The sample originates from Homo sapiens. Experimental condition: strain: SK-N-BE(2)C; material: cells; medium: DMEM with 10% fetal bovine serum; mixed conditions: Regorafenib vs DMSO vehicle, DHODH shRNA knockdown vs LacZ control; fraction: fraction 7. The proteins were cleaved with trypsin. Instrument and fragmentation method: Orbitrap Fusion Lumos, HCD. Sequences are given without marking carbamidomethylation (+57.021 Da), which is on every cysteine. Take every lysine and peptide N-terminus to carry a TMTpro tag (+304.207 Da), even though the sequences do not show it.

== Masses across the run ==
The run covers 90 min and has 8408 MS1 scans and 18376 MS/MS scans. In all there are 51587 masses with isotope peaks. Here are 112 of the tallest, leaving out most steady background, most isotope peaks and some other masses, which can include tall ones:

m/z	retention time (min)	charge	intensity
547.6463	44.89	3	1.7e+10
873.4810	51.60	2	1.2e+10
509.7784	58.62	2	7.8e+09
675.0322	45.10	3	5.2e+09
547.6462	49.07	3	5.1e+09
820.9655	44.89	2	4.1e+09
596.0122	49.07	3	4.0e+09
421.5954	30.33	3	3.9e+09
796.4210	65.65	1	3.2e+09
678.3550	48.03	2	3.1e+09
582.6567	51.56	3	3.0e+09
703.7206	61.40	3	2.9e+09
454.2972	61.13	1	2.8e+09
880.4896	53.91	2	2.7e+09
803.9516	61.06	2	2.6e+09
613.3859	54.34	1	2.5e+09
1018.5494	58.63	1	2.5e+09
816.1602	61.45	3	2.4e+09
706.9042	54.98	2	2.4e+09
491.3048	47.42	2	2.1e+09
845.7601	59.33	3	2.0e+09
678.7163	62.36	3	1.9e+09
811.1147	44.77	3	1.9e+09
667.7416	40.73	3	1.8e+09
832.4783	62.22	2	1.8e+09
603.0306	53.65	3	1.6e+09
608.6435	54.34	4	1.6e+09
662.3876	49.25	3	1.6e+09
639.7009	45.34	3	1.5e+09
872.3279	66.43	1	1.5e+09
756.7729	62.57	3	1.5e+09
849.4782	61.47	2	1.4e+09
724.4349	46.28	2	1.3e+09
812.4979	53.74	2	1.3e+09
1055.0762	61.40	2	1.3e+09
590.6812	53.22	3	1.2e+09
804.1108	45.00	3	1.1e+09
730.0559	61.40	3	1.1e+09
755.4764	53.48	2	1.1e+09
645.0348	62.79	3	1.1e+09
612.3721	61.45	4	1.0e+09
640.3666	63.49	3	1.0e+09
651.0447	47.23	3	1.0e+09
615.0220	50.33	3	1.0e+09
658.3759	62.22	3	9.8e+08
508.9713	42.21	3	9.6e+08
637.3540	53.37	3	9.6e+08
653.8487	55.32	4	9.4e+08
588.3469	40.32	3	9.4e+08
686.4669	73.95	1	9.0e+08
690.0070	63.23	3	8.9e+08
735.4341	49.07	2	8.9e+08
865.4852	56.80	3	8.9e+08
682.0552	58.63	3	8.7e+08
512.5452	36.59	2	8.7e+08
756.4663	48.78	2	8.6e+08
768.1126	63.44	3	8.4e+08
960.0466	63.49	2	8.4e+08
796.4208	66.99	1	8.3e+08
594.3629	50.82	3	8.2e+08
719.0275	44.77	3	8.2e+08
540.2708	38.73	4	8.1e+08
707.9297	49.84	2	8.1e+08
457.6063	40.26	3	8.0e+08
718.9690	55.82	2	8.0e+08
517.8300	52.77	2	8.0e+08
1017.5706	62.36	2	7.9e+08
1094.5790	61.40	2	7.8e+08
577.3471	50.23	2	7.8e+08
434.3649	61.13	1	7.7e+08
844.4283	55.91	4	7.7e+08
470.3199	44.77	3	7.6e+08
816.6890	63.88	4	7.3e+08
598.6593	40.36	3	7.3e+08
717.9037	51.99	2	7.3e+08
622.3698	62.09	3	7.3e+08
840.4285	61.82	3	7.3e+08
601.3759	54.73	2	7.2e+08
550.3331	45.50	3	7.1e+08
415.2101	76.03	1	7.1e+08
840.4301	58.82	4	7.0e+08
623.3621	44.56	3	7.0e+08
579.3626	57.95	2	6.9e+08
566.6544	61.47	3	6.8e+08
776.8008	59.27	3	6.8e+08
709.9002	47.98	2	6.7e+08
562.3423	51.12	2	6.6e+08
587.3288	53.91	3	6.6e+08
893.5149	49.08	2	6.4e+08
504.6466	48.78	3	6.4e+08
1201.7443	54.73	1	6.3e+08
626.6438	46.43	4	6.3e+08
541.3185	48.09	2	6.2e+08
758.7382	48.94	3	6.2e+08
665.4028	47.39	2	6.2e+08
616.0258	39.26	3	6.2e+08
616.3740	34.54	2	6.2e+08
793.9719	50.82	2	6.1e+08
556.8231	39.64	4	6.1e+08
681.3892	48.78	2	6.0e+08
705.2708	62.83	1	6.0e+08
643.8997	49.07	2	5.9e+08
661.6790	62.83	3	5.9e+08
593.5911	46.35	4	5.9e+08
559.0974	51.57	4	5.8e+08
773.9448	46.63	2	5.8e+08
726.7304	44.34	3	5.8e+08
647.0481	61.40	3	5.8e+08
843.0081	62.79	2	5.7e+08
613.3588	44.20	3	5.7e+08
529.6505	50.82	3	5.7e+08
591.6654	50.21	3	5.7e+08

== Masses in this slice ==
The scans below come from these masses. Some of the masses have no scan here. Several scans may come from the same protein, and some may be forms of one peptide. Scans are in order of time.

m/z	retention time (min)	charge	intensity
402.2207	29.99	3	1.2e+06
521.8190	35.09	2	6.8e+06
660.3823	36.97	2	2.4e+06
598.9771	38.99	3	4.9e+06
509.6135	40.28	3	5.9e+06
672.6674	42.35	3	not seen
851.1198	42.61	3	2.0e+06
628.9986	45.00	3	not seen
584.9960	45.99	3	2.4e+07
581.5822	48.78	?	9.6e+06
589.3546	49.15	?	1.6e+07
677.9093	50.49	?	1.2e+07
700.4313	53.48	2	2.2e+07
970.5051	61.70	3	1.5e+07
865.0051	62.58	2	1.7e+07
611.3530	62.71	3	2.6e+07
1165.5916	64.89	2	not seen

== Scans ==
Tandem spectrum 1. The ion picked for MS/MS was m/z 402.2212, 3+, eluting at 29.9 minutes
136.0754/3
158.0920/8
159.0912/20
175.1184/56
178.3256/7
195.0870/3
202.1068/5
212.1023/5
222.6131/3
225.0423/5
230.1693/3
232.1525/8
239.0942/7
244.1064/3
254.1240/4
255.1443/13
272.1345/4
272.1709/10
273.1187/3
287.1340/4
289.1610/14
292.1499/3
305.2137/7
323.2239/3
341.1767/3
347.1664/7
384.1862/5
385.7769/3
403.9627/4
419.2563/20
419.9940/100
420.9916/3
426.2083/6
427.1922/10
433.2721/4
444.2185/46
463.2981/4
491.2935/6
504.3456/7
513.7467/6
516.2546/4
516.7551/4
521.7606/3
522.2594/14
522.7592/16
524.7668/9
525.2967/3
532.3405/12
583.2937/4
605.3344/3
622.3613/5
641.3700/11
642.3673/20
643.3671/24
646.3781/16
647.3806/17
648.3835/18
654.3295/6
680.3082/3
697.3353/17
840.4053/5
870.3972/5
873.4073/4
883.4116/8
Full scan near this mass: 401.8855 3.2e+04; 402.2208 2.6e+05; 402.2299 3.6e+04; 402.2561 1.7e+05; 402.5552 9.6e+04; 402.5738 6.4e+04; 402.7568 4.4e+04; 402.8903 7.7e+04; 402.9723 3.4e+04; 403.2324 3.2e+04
Peptide matches:
1. WNRPGDR | secure
Source protein: Upstream-binding protein 1 (UBP1, Q9NZI7) (or a close relative)
Peak assignments: 175.1184 = y(1)+ | 444.2185 = y(4)+ | 159.0912 = imm. W | 697.3353 = y(6)-NH3+ | 427.1922 = y(4)-NH3+ | 158.0920 = y(1)-NH3+ | 347.1664 = y(3)+ | 305.2137 = intact tag | 491.2935 = b(1)+ | 426.2083 = y(4)-H2O+ | 463.2981 = a(1)+ | 272.1345 = y(2)-H2O+ | 583.2937 = y(5)-NH3+ | 273.1187 = y(2)-NH3+ | 605.3344 = b(2)+ | 222.6131 = y(4)++ | 292.1499 = y(5)-NH3++

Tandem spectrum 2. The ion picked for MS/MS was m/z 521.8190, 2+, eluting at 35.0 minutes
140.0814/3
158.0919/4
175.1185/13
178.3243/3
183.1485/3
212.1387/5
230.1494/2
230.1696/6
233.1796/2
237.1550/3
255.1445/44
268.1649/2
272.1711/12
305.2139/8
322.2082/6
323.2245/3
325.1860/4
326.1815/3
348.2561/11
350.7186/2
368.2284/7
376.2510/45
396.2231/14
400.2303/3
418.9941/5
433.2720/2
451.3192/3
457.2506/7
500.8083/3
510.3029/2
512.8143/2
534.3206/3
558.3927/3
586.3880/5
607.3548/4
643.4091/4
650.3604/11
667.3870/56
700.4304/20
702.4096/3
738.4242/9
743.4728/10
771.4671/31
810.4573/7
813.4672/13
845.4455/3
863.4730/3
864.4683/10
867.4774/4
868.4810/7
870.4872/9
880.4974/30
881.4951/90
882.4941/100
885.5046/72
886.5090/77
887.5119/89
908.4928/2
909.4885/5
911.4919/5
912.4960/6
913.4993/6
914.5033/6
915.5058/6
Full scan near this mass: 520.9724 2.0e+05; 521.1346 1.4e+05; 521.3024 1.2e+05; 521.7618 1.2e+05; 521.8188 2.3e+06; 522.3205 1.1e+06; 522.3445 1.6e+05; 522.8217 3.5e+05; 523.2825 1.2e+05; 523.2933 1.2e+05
Peptide matches:
1. APLGGAPR | secure
Source protein: Phosphomevalonate kinase (PMVK, Q15126)
Peak assignments: 667.3870 = y(7)+ | 376.2510 = b(1)+ | 255.1445 = y(2)-NH3+ | 771.4671 = b(6)+ | 700.4304 = b(5)+ | 396.2231 = PLGGA internal | 175.1185 = y(1)+ | 272.1711 = y(2)+ | 348.2561 = a(1)+ | 650.3604 = y(7)-NH3+ | 743.4728 = a(6)+ | 305.2139 = intact tag | 457.2506 = y(5)+ | 586.3880 = b(3)+ | 643.4091 = b(4)+ | 158.0919 = y(1)-NH3+ | 325.1860 = PLGG internal | 400.2303 = y(4)+ | 326.1815 = y(3)-NH3+ | 558.3927 = a(3)+ | 512.8143 = p-H2O++ | 268.1649 = PLG internal

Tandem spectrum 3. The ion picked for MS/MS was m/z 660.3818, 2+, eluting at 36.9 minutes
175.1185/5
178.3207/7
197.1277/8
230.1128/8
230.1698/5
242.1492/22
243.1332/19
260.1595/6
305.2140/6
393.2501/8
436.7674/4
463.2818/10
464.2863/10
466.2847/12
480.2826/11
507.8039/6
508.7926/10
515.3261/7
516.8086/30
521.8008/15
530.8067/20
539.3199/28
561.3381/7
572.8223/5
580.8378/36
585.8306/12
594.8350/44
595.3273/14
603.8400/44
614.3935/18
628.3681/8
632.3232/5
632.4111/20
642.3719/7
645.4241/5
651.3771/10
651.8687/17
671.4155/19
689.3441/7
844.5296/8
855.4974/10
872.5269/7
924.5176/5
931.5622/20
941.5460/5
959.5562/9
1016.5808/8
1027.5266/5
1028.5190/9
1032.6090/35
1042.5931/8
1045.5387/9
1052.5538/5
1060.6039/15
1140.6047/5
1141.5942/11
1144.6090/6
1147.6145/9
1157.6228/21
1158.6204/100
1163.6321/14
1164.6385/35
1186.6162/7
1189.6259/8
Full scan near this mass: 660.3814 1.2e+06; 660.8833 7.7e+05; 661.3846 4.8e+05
Peptide matches:
1. RAVGPSSTQL | secure
Source protein: Cytoplasmic FMR1-interacting protein 1 (CYFIP1, Q7L576)
Peak assignments: 594.8350 = b(9)++ | 1032.6090 = a(8)+ | 242.1492 = y(2)-H2O+ | 530.8067 = b(8)++ | 931.5622 = a(7)+ | 243.1332 = y(2)-NH3+ | 671.4155 = b(4)-NH3+ | 614.3935 = b(3)-NH3+ | 651.8687 = p-NH3++ | 1060.6039 = b(8)+ | 521.8008 = b(8)-H2O++ | 585.8306 = b(9)-H2O++ | 480.2826 = b(7)++ | 651.3771 = p-H2O++ | 855.4974 = b(6)-NH3+ | 959.5562 = b(7)+ | 844.5296 = a(6)+ | 393.2501 = b(5)++ | 1042.5931 = b(8)-H2O+ | 515.3261 = b(2)-NH3+ | 689.3441 = y(7)+ | 872.5269 = b(6)+ | 305.2140 = intact tag | 260.1595 = y(2)+ | 941.5460 = b(7)-H2O+ | 632.3232 = y(6)+ | 436.7674 = b(6)++

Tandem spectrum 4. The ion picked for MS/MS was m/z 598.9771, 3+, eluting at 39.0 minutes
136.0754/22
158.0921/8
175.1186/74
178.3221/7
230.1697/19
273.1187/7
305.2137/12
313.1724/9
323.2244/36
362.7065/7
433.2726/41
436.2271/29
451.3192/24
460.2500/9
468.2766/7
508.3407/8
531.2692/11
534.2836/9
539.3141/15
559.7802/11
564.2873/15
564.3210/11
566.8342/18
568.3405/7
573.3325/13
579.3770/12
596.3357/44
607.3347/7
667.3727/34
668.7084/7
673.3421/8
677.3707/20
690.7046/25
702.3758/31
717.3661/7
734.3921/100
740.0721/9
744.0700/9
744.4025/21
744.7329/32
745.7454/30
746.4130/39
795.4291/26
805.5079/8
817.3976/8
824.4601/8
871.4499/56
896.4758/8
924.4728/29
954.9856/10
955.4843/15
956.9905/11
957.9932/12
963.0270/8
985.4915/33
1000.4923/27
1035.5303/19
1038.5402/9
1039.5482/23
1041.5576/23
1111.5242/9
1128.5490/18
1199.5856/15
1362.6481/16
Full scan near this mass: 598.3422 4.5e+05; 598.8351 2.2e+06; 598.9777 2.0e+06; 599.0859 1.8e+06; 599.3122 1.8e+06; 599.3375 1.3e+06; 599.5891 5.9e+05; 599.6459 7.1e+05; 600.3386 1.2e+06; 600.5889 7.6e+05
Peptide matches:
1. QYAQEHGLNFQR | secure
Source protein: Phosphomevalonate kinase (PMVK, Q15126)
Peak assignments: 734.3921 = y(6)+ | 175.1186 = y(1)+ | 871.4499 = y(7)+ | 596.3357 = b(2)+ | 433.2726 = b(1)+ | 667.3727 = b(3)+ | 924.4728 = b(5)+ | 436.2271 = y(7)++ | 1000.4923 = y(8)+ | 795.4291 = b(4)+ | 136.0754 = imm. Y | 677.3707 = y(5)+ | 1128.5490 = y(9)+ | 1362.6481 = y(11)+ | 564.2873 = y(4)+ | 1199.5856 = y(10)+ | 305.2137 = intact tag | 531.2692 = b(6)++ | 559.7802 = b(7)++ | 1111.5242 = y(9)-NH3+ | 158.0921 = y(1)-NH3+ | 673.3421 = b(9)++ | 896.4758 = a(5)+ | 568.3405 = a(2)+ | 717.3661 = y(6)-NH3+

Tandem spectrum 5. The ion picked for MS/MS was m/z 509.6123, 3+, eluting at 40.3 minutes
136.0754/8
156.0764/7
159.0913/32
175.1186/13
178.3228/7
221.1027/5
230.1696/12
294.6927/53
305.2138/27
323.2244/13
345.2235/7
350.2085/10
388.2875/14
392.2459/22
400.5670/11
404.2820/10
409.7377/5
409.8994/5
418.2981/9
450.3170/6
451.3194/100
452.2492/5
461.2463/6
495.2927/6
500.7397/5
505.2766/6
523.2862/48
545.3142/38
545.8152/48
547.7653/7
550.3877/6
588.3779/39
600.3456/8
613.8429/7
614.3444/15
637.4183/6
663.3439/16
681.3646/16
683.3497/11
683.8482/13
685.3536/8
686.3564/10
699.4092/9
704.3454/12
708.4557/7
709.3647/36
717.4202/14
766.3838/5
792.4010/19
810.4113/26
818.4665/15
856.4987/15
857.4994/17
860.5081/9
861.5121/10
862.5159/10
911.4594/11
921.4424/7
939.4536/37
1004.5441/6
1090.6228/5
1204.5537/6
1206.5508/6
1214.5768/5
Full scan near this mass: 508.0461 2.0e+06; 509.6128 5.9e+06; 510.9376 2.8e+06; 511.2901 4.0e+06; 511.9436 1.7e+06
Peptide matches:
1. SMWTEHK | secure
Source protein: Pre-mRNA-processing factor 40 homolog A (PRPF40A, O75400)
Peak assignments: 451.3194 = y(1)+ | 294.6927 = y(2)++ | 523.2862 = b(2)+ | 588.3779 = y(2)+ | 939.4536 = b(5)+ | 709.3647 = b(3)+ | 159.0913 = imm. W | 305.2138 = intact tag | 810.4113 = b(4)+ | 392.2459 = b(1)+ | 792.4010 = b(4)-H2O+ | 681.3646 = a(3)+ | 818.4665 = y(4)+ | 717.4202 = y(3)+ | 911.4594 = a(5)+ | 350.2085 = y(3)-H2O++ | 699.4092 = y(3)-H2O+ | 921.4424 = b(5)-H2O+ | 495.2927 = a(2)+ | 1004.5441 = y(5)+ | 505.2766 = b(2)-H2O+ | 409.7377 = y(4)++

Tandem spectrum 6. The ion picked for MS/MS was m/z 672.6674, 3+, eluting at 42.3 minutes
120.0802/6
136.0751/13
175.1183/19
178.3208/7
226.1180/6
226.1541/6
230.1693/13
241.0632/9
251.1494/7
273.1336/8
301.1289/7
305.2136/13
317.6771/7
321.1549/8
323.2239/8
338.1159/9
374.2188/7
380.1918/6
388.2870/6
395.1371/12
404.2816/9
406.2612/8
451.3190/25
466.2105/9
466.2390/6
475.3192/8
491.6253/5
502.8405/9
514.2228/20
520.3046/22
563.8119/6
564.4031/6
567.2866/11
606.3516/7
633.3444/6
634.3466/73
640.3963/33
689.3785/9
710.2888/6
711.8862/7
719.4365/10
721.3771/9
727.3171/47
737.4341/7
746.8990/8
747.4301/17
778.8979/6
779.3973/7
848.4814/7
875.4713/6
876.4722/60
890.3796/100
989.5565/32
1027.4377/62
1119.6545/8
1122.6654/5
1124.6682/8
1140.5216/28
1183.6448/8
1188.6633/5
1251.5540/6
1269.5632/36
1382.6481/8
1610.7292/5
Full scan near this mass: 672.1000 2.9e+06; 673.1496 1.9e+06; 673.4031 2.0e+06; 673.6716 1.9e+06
Peptide matches:
1. TNNIELHYCTGAYR | secure
Source protein: Integrator complex subunit 13 (INTS13, Q9NVM9)
Peak assignments: 890.3796 = y(7)+ | 634.3466 = b(3)+ | 1027.4377 = y(8)+ | 876.4722 = b(5)+ | 727.3171 = y(6)+ | 1269.5632 = y(10)+ | 989.5565 = b(6)+ | 1140.5216 = y(9)+ | 520.3046 = b(2)+ | 514.2228 = y(8)++ | 175.1183 = y(1)+ | 747.4301 = b(4)+ | 305.2136 = intact tag | 136.0751 = imm. Y | 567.2866 = y(5)+ | 719.4365 = a(4)+ | 1382.6481 = y(11)+ | 406.2612 = b(1)+ | 273.1336 = HY-CO internal | 321.1549 = y(2)-NH3+ | 606.3516 = a(3)+ | 848.4814 = a(5)+ | 251.1494 = LH internal | 301.1289 = HY internal | 466.2390 = y(4)+ | 1251.5540 = y(10)-H2O+ | 380.1918 = ELH internal | 563.8119 = b(7)++ | 710.2888 = y(6)-NH3+ | 1610.7292 = y(13)+

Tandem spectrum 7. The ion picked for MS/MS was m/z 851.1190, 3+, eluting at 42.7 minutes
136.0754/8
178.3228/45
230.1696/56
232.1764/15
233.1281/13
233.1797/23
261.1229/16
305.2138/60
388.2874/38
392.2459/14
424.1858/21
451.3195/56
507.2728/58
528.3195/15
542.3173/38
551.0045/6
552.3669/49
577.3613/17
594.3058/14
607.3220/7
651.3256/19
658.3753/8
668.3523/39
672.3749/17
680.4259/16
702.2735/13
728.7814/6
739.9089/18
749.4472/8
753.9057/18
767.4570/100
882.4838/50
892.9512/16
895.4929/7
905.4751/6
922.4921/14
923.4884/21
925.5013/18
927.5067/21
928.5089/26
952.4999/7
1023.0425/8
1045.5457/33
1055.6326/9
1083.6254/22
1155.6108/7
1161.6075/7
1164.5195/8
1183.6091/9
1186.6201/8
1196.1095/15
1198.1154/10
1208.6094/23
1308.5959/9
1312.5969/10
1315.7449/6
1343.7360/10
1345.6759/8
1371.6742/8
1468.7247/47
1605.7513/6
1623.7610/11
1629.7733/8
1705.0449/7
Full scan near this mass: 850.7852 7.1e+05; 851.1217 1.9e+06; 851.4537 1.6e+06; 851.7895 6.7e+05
Peptide matches:
1. SDSGKPYYYN[+0.9840]SQTK | secure
Source protein: Pre-mRNA-processing factor 40 homolog A (PRPF40A, O75400)
Peak assignments: 767.4570 = y(4)+ | 305.2138 = intact tag | 507.2728 = b(2)+ | 451.3195 = y(1)+ | 882.4838 = y(5)+ | 552.3669 = y(2)+ | 1468.7247 = y(9)+ | 542.3173 = b(5)++ | 1045.5457 = y(6)+ | 1208.6094 = y(7)+ | 1083.6254 = b(5)+ | 424.1858 = PYY internal | 651.3256 = b(4)+ | 753.9057 = b(8)++ | 577.3613 = SGK internal | 672.3749 = b(7)++ | 680.4259 = y(3)+ | 261.1229 = PY internal | 892.9512 = b(10)++ | 392.2459 = b(1)+ | 594.3058 = b(3)+ | 233.1281 = PY-CO internal | 702.2735 = PYYYN[+0.9840] internal | 1343.7360 = b(7)+ | 1055.6326 = a(5)+ | 749.4472 = y(4)-H2O+ | 136.0754 = imm. Y | 1371.6742 = y(8)+ | 1023.0425 = y(12)++ | 1315.7449 = a(7)+

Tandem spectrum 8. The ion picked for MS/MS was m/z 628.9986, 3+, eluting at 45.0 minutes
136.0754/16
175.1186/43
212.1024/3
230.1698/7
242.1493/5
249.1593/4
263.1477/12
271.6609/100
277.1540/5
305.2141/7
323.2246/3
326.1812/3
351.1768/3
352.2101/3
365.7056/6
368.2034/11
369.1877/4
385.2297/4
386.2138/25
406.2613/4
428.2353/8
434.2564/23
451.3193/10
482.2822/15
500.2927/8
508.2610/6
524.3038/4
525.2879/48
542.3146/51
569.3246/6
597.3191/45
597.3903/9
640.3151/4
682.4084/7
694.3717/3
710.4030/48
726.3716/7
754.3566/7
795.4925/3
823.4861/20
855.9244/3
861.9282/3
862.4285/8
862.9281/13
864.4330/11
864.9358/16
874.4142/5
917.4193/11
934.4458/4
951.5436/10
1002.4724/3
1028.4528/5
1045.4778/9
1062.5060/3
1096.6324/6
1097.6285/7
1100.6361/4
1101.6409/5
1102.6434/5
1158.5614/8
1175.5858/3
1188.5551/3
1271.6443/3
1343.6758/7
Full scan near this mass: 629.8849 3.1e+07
Peptide matches:
1. EYLLQYNDPNRR | secure
Source protein: NADH dehydrogenase [ubiquinone] 1 beta subcomplex subunit 4 (NDUFB4, O95168)
Peak assignments: 271.6609 = y(4)++ | 542.3146 = y(4)+ | 525.2879 = y(4)-NH3+ | 710.4030 = b(3)+ | 597.3191 = b(2)+ | 175.1186 = y(1)+ | 434.2564 = b(1)+ | 823.4861 = b(4)+ | 136.0754 = imm. Y | 263.1477 = y(4)-NH3++ | 368.2034 = PNR internal | 917.4193 = y(7)-NH3+ | 951.5436 = b(5)+ | 1045.4778 = y(8)-NH3+ | 1158.5614 = y(9)-NH3+ | 428.2353 = y(3)-NH3+ | 1343.6758 = b(8)+ | 682.4084 = a(3)+ | 754.3566 = y(6)-NH3+ | 305.2141 = intact tag | 726.3716 = y(11)++ | 569.3246 = a(2)+ | 242.1493 = LQ internal | 277.1540 = YL internal | 640.3151 = y(5)-NH3+ | 524.3038 = y(4)-H2O+ | 406.2613 = a(1)+ | 934.4458 = y(7)+ | 249.1593 = YL-CO internal | 1271.6443 = y(10)-NH3+ | 212.1024 = PN internal | 1175.5858 = y(9)+ | 1062.5060 = y(8)+ | 795.4925 = a(4)+

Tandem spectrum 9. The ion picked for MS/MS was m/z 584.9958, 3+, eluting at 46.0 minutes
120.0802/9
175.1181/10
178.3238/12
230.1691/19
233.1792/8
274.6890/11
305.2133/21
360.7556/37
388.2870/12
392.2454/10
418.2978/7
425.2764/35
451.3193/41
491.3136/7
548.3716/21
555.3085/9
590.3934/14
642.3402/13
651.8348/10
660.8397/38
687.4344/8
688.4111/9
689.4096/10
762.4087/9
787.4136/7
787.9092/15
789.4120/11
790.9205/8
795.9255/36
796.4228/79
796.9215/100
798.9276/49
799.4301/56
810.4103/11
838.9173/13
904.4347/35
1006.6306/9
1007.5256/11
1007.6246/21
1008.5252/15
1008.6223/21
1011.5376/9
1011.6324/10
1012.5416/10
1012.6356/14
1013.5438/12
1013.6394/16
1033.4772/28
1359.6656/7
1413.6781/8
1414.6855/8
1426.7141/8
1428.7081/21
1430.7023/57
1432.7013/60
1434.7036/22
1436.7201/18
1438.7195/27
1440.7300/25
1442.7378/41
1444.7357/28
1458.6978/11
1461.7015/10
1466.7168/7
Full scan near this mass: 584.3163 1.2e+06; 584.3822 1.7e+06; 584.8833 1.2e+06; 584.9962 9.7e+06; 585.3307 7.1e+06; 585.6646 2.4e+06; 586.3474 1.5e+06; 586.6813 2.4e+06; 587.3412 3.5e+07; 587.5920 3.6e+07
Peptide matches:
1. SYSFDEIRK | secure
Source protein: Nicotinamide phosphoribosyltransferase (NAMPT, P43490)
Peak assignments: 451.3193 = y(1)+ | 360.7556 = y(3)++ | 904.4347 = b(5)+ | 425.2764 = y(4)++ | 1033.4772 = b(6)+ | 305.2133 = intact tag | 590.3934 = y(2)-NH3+ | 642.3402 = b(3)+ | 789.4120 = b(4)+ | 392.2454 = b(1)+ | 651.8348 = b(8)++ | 555.3085 = b(2)+ | 120.0802 = imm. F

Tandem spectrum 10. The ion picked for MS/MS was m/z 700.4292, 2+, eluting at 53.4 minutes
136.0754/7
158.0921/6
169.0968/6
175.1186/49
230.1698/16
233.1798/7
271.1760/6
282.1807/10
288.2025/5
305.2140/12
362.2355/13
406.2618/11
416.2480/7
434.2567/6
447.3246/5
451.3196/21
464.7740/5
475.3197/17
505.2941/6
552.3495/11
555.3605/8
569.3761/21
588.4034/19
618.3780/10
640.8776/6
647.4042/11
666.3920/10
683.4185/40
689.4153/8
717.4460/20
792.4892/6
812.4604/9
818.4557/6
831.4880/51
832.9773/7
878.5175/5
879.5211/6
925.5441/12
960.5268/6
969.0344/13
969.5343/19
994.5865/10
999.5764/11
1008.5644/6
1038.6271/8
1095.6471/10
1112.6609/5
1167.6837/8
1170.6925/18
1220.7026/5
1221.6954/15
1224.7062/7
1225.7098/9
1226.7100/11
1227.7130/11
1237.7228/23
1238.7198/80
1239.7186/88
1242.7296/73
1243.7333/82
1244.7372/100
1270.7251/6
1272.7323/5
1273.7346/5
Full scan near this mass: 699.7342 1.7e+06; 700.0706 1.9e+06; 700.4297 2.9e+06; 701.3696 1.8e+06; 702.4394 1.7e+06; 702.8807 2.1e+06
Peptide matches:
1. GLIENPALLR | secure
Source protein: NADH dehydrogenase [ubiquinone] 1 beta subcomplex subunit 4 (NDUFB4, O95168)
Peak assignments: 831.4880 = b(5)+ | 175.1186 = y(1)+ | 683.4185 = y(6)+ | 569.3761 = y(5)+ | 717.4460 = b(4)+ | 588.4034 = b(3)+ | 475.3197 = b(2)+ | 362.2355 = b(1)+ | 305.2140 = intact tag | 925.5441 = y(8)+ | 999.5764 = b(7)+ | 552.3495 = y(5)-NH3+ | 282.1807 = PAL internal | 666.3920 = y(6)-NH3+ | 812.4604 = y(7)+ | 1038.6271 = y(9)+ | 271.1760 = y(2)-NH3+ | 158.0921 = y(1)-NH3+ | 288.2025 = y(2)+ | 447.3246 = a(2)+ | 1112.6609 = b(8)+

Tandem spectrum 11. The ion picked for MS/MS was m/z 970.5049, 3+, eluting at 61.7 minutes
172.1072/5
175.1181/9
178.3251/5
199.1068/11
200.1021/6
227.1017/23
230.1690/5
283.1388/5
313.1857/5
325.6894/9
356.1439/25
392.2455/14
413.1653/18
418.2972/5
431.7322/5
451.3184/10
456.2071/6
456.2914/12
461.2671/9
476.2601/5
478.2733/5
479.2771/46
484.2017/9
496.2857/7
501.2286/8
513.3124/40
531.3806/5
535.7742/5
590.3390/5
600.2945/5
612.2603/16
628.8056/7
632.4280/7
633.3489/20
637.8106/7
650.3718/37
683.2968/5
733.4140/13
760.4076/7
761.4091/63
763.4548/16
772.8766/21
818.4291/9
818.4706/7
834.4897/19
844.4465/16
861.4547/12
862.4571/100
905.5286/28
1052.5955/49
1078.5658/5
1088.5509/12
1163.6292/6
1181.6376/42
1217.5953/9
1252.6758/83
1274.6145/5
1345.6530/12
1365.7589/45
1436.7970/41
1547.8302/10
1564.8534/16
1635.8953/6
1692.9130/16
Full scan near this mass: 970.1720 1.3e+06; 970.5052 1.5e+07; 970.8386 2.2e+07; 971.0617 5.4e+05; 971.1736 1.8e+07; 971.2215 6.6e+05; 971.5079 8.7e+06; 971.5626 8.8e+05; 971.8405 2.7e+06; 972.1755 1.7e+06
Peptide matches:
1. SSPGQTPEEGAQALAEFAALHGPALR | secure
Source protein: Tubulin--tyrosine ligase-like protein 12 (TTLL12, Q14166)
Peak assignments: 862.4571 = b(6)+ | 1252.6758 = y(12)+ | 761.4091 = b(5)+ | 1052.5955 = y(10)+ | 479.2771 = b(2)+ | 1365.7589 = y(13)+ | 1181.6376 = y(11)+ | 1436.7970 = y(14)+ | 513.3124 = y(5)+ | 650.3718 = y(6)+ | 905.5286 = y(9)+ | 356.1439 = PEE internal | 227.1017 = PE internal | 633.3489 = b(4)+ | 834.4897 = y(8)+ | 413.1653 = PEEG internal | 1564.8534 = y(15)+ | 763.4548 = y(7)+ | 844.4465 = b(6)-H2O+ | 1692.9130 = y(17)+ | 612.2603 = PEEGAQ internal | 392.2455 = b(1)+ | 733.4140 = a(5)+ | 456.2914 = y(4)+ | 1345.6530 = b(11)+ | 1088.5509 = b(8)+ | 199.1068 = TP internal | 1547.8302 = y(15)-NH3+ | 325.6894 = y(6)++ | 175.1181 = y(1)+ | 461.2671 = b(2)-H2O+ | 1217.5953 = b(9)+ | 484.2017 = PEEGA internal | 496.2857 = y(5)-NH3+ | 200.1021 = AQ internal | 1635.8953 = y(16)+ | 456.2071 = QTPE internal | 1163.6292 = y(11)-H2O+ | 283.1388 = PGQ internal | 1274.6145 = b(10)+ | 313.1857 = QAL internal | 172.1072 = AQ-CO internal

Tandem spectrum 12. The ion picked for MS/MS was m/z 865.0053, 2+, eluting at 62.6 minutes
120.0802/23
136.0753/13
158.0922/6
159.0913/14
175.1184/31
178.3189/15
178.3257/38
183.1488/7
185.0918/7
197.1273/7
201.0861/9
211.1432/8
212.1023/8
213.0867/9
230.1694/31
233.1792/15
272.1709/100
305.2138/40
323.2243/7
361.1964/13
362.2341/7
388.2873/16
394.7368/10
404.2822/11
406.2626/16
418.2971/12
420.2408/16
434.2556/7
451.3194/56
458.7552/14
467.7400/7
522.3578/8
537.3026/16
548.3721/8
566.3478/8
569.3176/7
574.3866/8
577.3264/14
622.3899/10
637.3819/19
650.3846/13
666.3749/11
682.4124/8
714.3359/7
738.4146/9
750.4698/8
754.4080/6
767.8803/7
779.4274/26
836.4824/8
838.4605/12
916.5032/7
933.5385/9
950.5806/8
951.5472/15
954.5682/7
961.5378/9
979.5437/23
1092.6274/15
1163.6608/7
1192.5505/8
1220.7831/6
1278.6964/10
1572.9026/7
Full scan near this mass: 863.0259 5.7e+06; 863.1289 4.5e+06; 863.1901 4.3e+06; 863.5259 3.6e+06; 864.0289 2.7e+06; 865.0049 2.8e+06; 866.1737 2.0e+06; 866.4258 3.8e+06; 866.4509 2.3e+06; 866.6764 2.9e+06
Peptide matches:
1. TMLESLIADK | secure
Source protein: Cytoplasmic FMR1-interacting protein 1 (CYFIP1, Q7L576) (or a close relative)
Peak assignments: 451.3194 = y(1)+ | 305.2138 = intact tag | 779.4274 = b(4)+ | 979.5437 = b(6)+ | 637.3819 = y(3)+ | 406.2626 = b(1)+ | 537.3026 = b(2)+ | 951.5472 = a(6)+ | 1092.6274 = b(7)+ | 650.3846 = b(3)+ | 622.3899 = a(3)+ | 1278.6964 = b(9)+ | 961.5378 = b(6)-H2O+ | 750.4698 = y(4)+ | 950.5806 = y(6)+ | 566.3478 = y(2)+ | 1163.6608 = b(8)+

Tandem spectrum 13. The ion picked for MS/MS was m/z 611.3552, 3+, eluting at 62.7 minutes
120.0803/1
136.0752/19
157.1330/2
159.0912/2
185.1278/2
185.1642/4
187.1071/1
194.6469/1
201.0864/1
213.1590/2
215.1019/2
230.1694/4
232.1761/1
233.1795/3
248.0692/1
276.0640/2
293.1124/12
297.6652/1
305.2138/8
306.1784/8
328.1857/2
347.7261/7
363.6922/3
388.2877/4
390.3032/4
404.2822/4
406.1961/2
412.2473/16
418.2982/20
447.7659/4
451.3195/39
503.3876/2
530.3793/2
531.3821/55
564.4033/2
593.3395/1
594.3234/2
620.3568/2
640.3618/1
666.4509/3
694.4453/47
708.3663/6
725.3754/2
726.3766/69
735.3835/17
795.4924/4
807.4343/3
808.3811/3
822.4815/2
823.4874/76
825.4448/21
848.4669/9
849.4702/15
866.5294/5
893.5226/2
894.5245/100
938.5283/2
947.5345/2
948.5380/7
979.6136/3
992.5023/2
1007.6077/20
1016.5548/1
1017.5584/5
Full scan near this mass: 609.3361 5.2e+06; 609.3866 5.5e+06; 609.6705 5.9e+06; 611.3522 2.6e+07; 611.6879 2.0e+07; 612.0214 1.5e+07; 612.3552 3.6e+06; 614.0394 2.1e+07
Peptide matches:
1. LLYEALVDCK | secure
Source protein: Eukaryotic translation initiation factor 3 subunit M (EIF3M, Q7L2H7)
Peak assignments: 894.5245 = b(5)+ | 823.4874 = b(4)+ | 726.3766 = y(3)+ | 531.3821 = b(2)+ | 694.4453 = b(3)+ | 451.3195 = y(1)+ | 825.4448 = y(4)+ | 1007.6077 = b(6)+ | 418.2982 = b(1)+ | 136.0752 = imm. Y | 293.1124 = YE internal | 306.1784 = y(2)++ | 305.2138 = intact tag | 708.3663 = y(3)-H2O+ | 866.5294 = a(5)+ | 795.4924 = a(4)+ | 185.1642 = LV-CO internal | 390.3032 = a(1)+ | 666.4509 = a(3)+ | 979.6136 = a(6)+ | 363.6922 = y(3)++ | 807.4343 = y(4)-H2O+ | 938.5283 = y(5)+ | 157.1330 = AL-CO internal | 276.0640 = DC internal | 185.1278 = AL internal | 215.1019 = VD internal | 406.1961 = LYE internal | 594.3234 = y(2)-NH3+ | 328.1857 = LVD internal | 213.1590 = LV internal | 503.3876 = a(2)+ | 201.0864 = EA internal | 248.0692 = DC-CO internal | 297.6652 = y(2)-NH3++ | 187.1071 = VD-CO internal | 593.3395 = y(2)-H2O+

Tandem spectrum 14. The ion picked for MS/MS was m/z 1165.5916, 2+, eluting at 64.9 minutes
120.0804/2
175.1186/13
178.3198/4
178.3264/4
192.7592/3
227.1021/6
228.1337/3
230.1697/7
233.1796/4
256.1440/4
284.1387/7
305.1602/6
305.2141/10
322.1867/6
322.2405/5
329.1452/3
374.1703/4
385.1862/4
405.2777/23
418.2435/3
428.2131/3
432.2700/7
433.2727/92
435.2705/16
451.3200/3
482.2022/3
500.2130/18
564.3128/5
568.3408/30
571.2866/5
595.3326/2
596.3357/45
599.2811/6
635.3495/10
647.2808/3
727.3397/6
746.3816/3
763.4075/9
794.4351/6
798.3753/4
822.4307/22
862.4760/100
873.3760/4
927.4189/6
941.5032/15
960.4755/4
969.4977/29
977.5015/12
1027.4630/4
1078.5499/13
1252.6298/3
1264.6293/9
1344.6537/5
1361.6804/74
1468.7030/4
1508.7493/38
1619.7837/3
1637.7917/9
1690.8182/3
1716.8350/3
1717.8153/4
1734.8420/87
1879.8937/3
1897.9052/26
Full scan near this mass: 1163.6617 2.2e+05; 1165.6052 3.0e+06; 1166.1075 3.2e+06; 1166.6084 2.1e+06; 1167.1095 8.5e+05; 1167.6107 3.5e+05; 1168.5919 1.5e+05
Peptide matches:
1. QYPEFPWTDVQAEIFR | secure
Source protein: Tubulin--tyrosine ligase-like protein 12 (TTLL12, Q14166)
Peak assignments: 862.4760 = y(7)+ | 433.2727 = b(1)+ | 1734.8420 = y(14)+ | 1361.6804 = y(11)+ | 596.3357 = b(2)+ | 1508.7493 = y(12)+ | 568.3408 = a(2)+ | 969.4977 = b(5)+ | 1897.9052 = y(15)+ | 405.2777 = a(1)+ | 822.4307 = b(4)+ | 500.2130 = PWTD internal | 435.2705 = y(3)+ | 941.5032 = a(5)+ | 1078.5499 = y(9)+ | 175.1186 = y(1)+ | 977.5015 = y(8)+ | 635.3495 = y(5)+ | 305.2141 = intact tag | 1637.7917 = y(13)+ | 1264.6293 = y(10)+ | 763.4075 = y(6)+ | 284.1387 = PW internal | 794.4351 = a(4)+ | 322.1867 = y(2)+ | 599.2811 = PWTDV internal | 305.1602 = y(2)-NH3+ | 727.3397 = PWTDVQ internal | 227.1021 = PE internal | 564.3128 = y(4)+ | 1344.6537 = y(11)-NH3+ | 385.1862 = PWT internal | 1468.7030 = b(9)+ | 374.1703 = PEF internal | 256.1440 = PW-CO internal | 960.4755 = y(8)-NH3+ | 1717.8153 = y(14)-NH3+ | 329.1452 = QAE internal | 1619.7837 = y(13)-H2O+ | 1716.8350 = y(14)-H2O+ | 418.2435 = y(3)-NH3+ | 428.2131 = VQAE internal | 1252.6298 = b(7)+ | 746.3816 = y(6)-NH3+ | 1879.8937 = y(15)-H2O+ | 228.1337 = VQ internal | 120.0804 = imm. F

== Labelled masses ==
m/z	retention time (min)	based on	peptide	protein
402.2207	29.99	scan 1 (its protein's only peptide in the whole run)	WNRPGDR	UBP1 (or a close relative) (rests on one peptide)
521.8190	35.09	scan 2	APLGGAPR	PMVK
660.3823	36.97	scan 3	RAVGPSSTQL	CYFIP1
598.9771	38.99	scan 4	QYAQEHGLNFQR	PMVK
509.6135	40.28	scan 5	SMWTEHK	PRPF40A
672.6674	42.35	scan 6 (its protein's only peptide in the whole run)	TNNIELHYCTGAYR	INTS13 (rests on one peptide)
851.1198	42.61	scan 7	SDSGKPYYYN[+0.9840]SQTK	PRPF40A
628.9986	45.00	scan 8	EYLLQYNDPNRR	NDUFB4
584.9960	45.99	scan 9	SYSFDEIRK	NAMPT
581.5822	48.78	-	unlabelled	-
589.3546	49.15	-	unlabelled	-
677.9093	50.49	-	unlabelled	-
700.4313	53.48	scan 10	GLIENPALLR	NDUFB4
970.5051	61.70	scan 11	SSPGQTPEEGAQALAEFAALHGPALR	TTLL12
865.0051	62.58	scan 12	TMLESLIADK	CYFIP1 (or a close relative)
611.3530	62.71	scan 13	LLYEALVDCK	EIF3M
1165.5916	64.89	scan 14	QYPEFPWTDVQAEIFR	TTLL12

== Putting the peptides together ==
- Scans 2 and 4: 2 peptides of Phosphomevalonate kinase (PMVK, Q15126). These scans cover residues 2-9 and 50-61 of its 192 residues.
- Scans 3 and 12: 2 peptides of Cytoplasmic FMR1-interacting protein 1 (CYFIP1, Q7L576). These scans cover residues 550-559 and 564-573 of its 1253 residues. 1 of the peptides could also come from a close relative.
- Scans 5 and 7: 2 peptides of Pre-mRNA-processing factor 40 homolog A (PRPF40A, O75400). These scans cover residues 144-150 and 192-205 of its 957 residues.
- Scans 8 and 10: 2 peptides of NADH dehydrogenase [ubiquinone] 1 beta subcomplex subunit 4 (NDUFB4, O95168). These scans cover residues 46-67 of its 129 residues.
- Scans 11 and 14: 2 peptides of Tubulin--tyrosine ligase-like protein 12 (TTLL12, Q14166). These scans cover residues 15-40 and 538-553 of its 644 residues.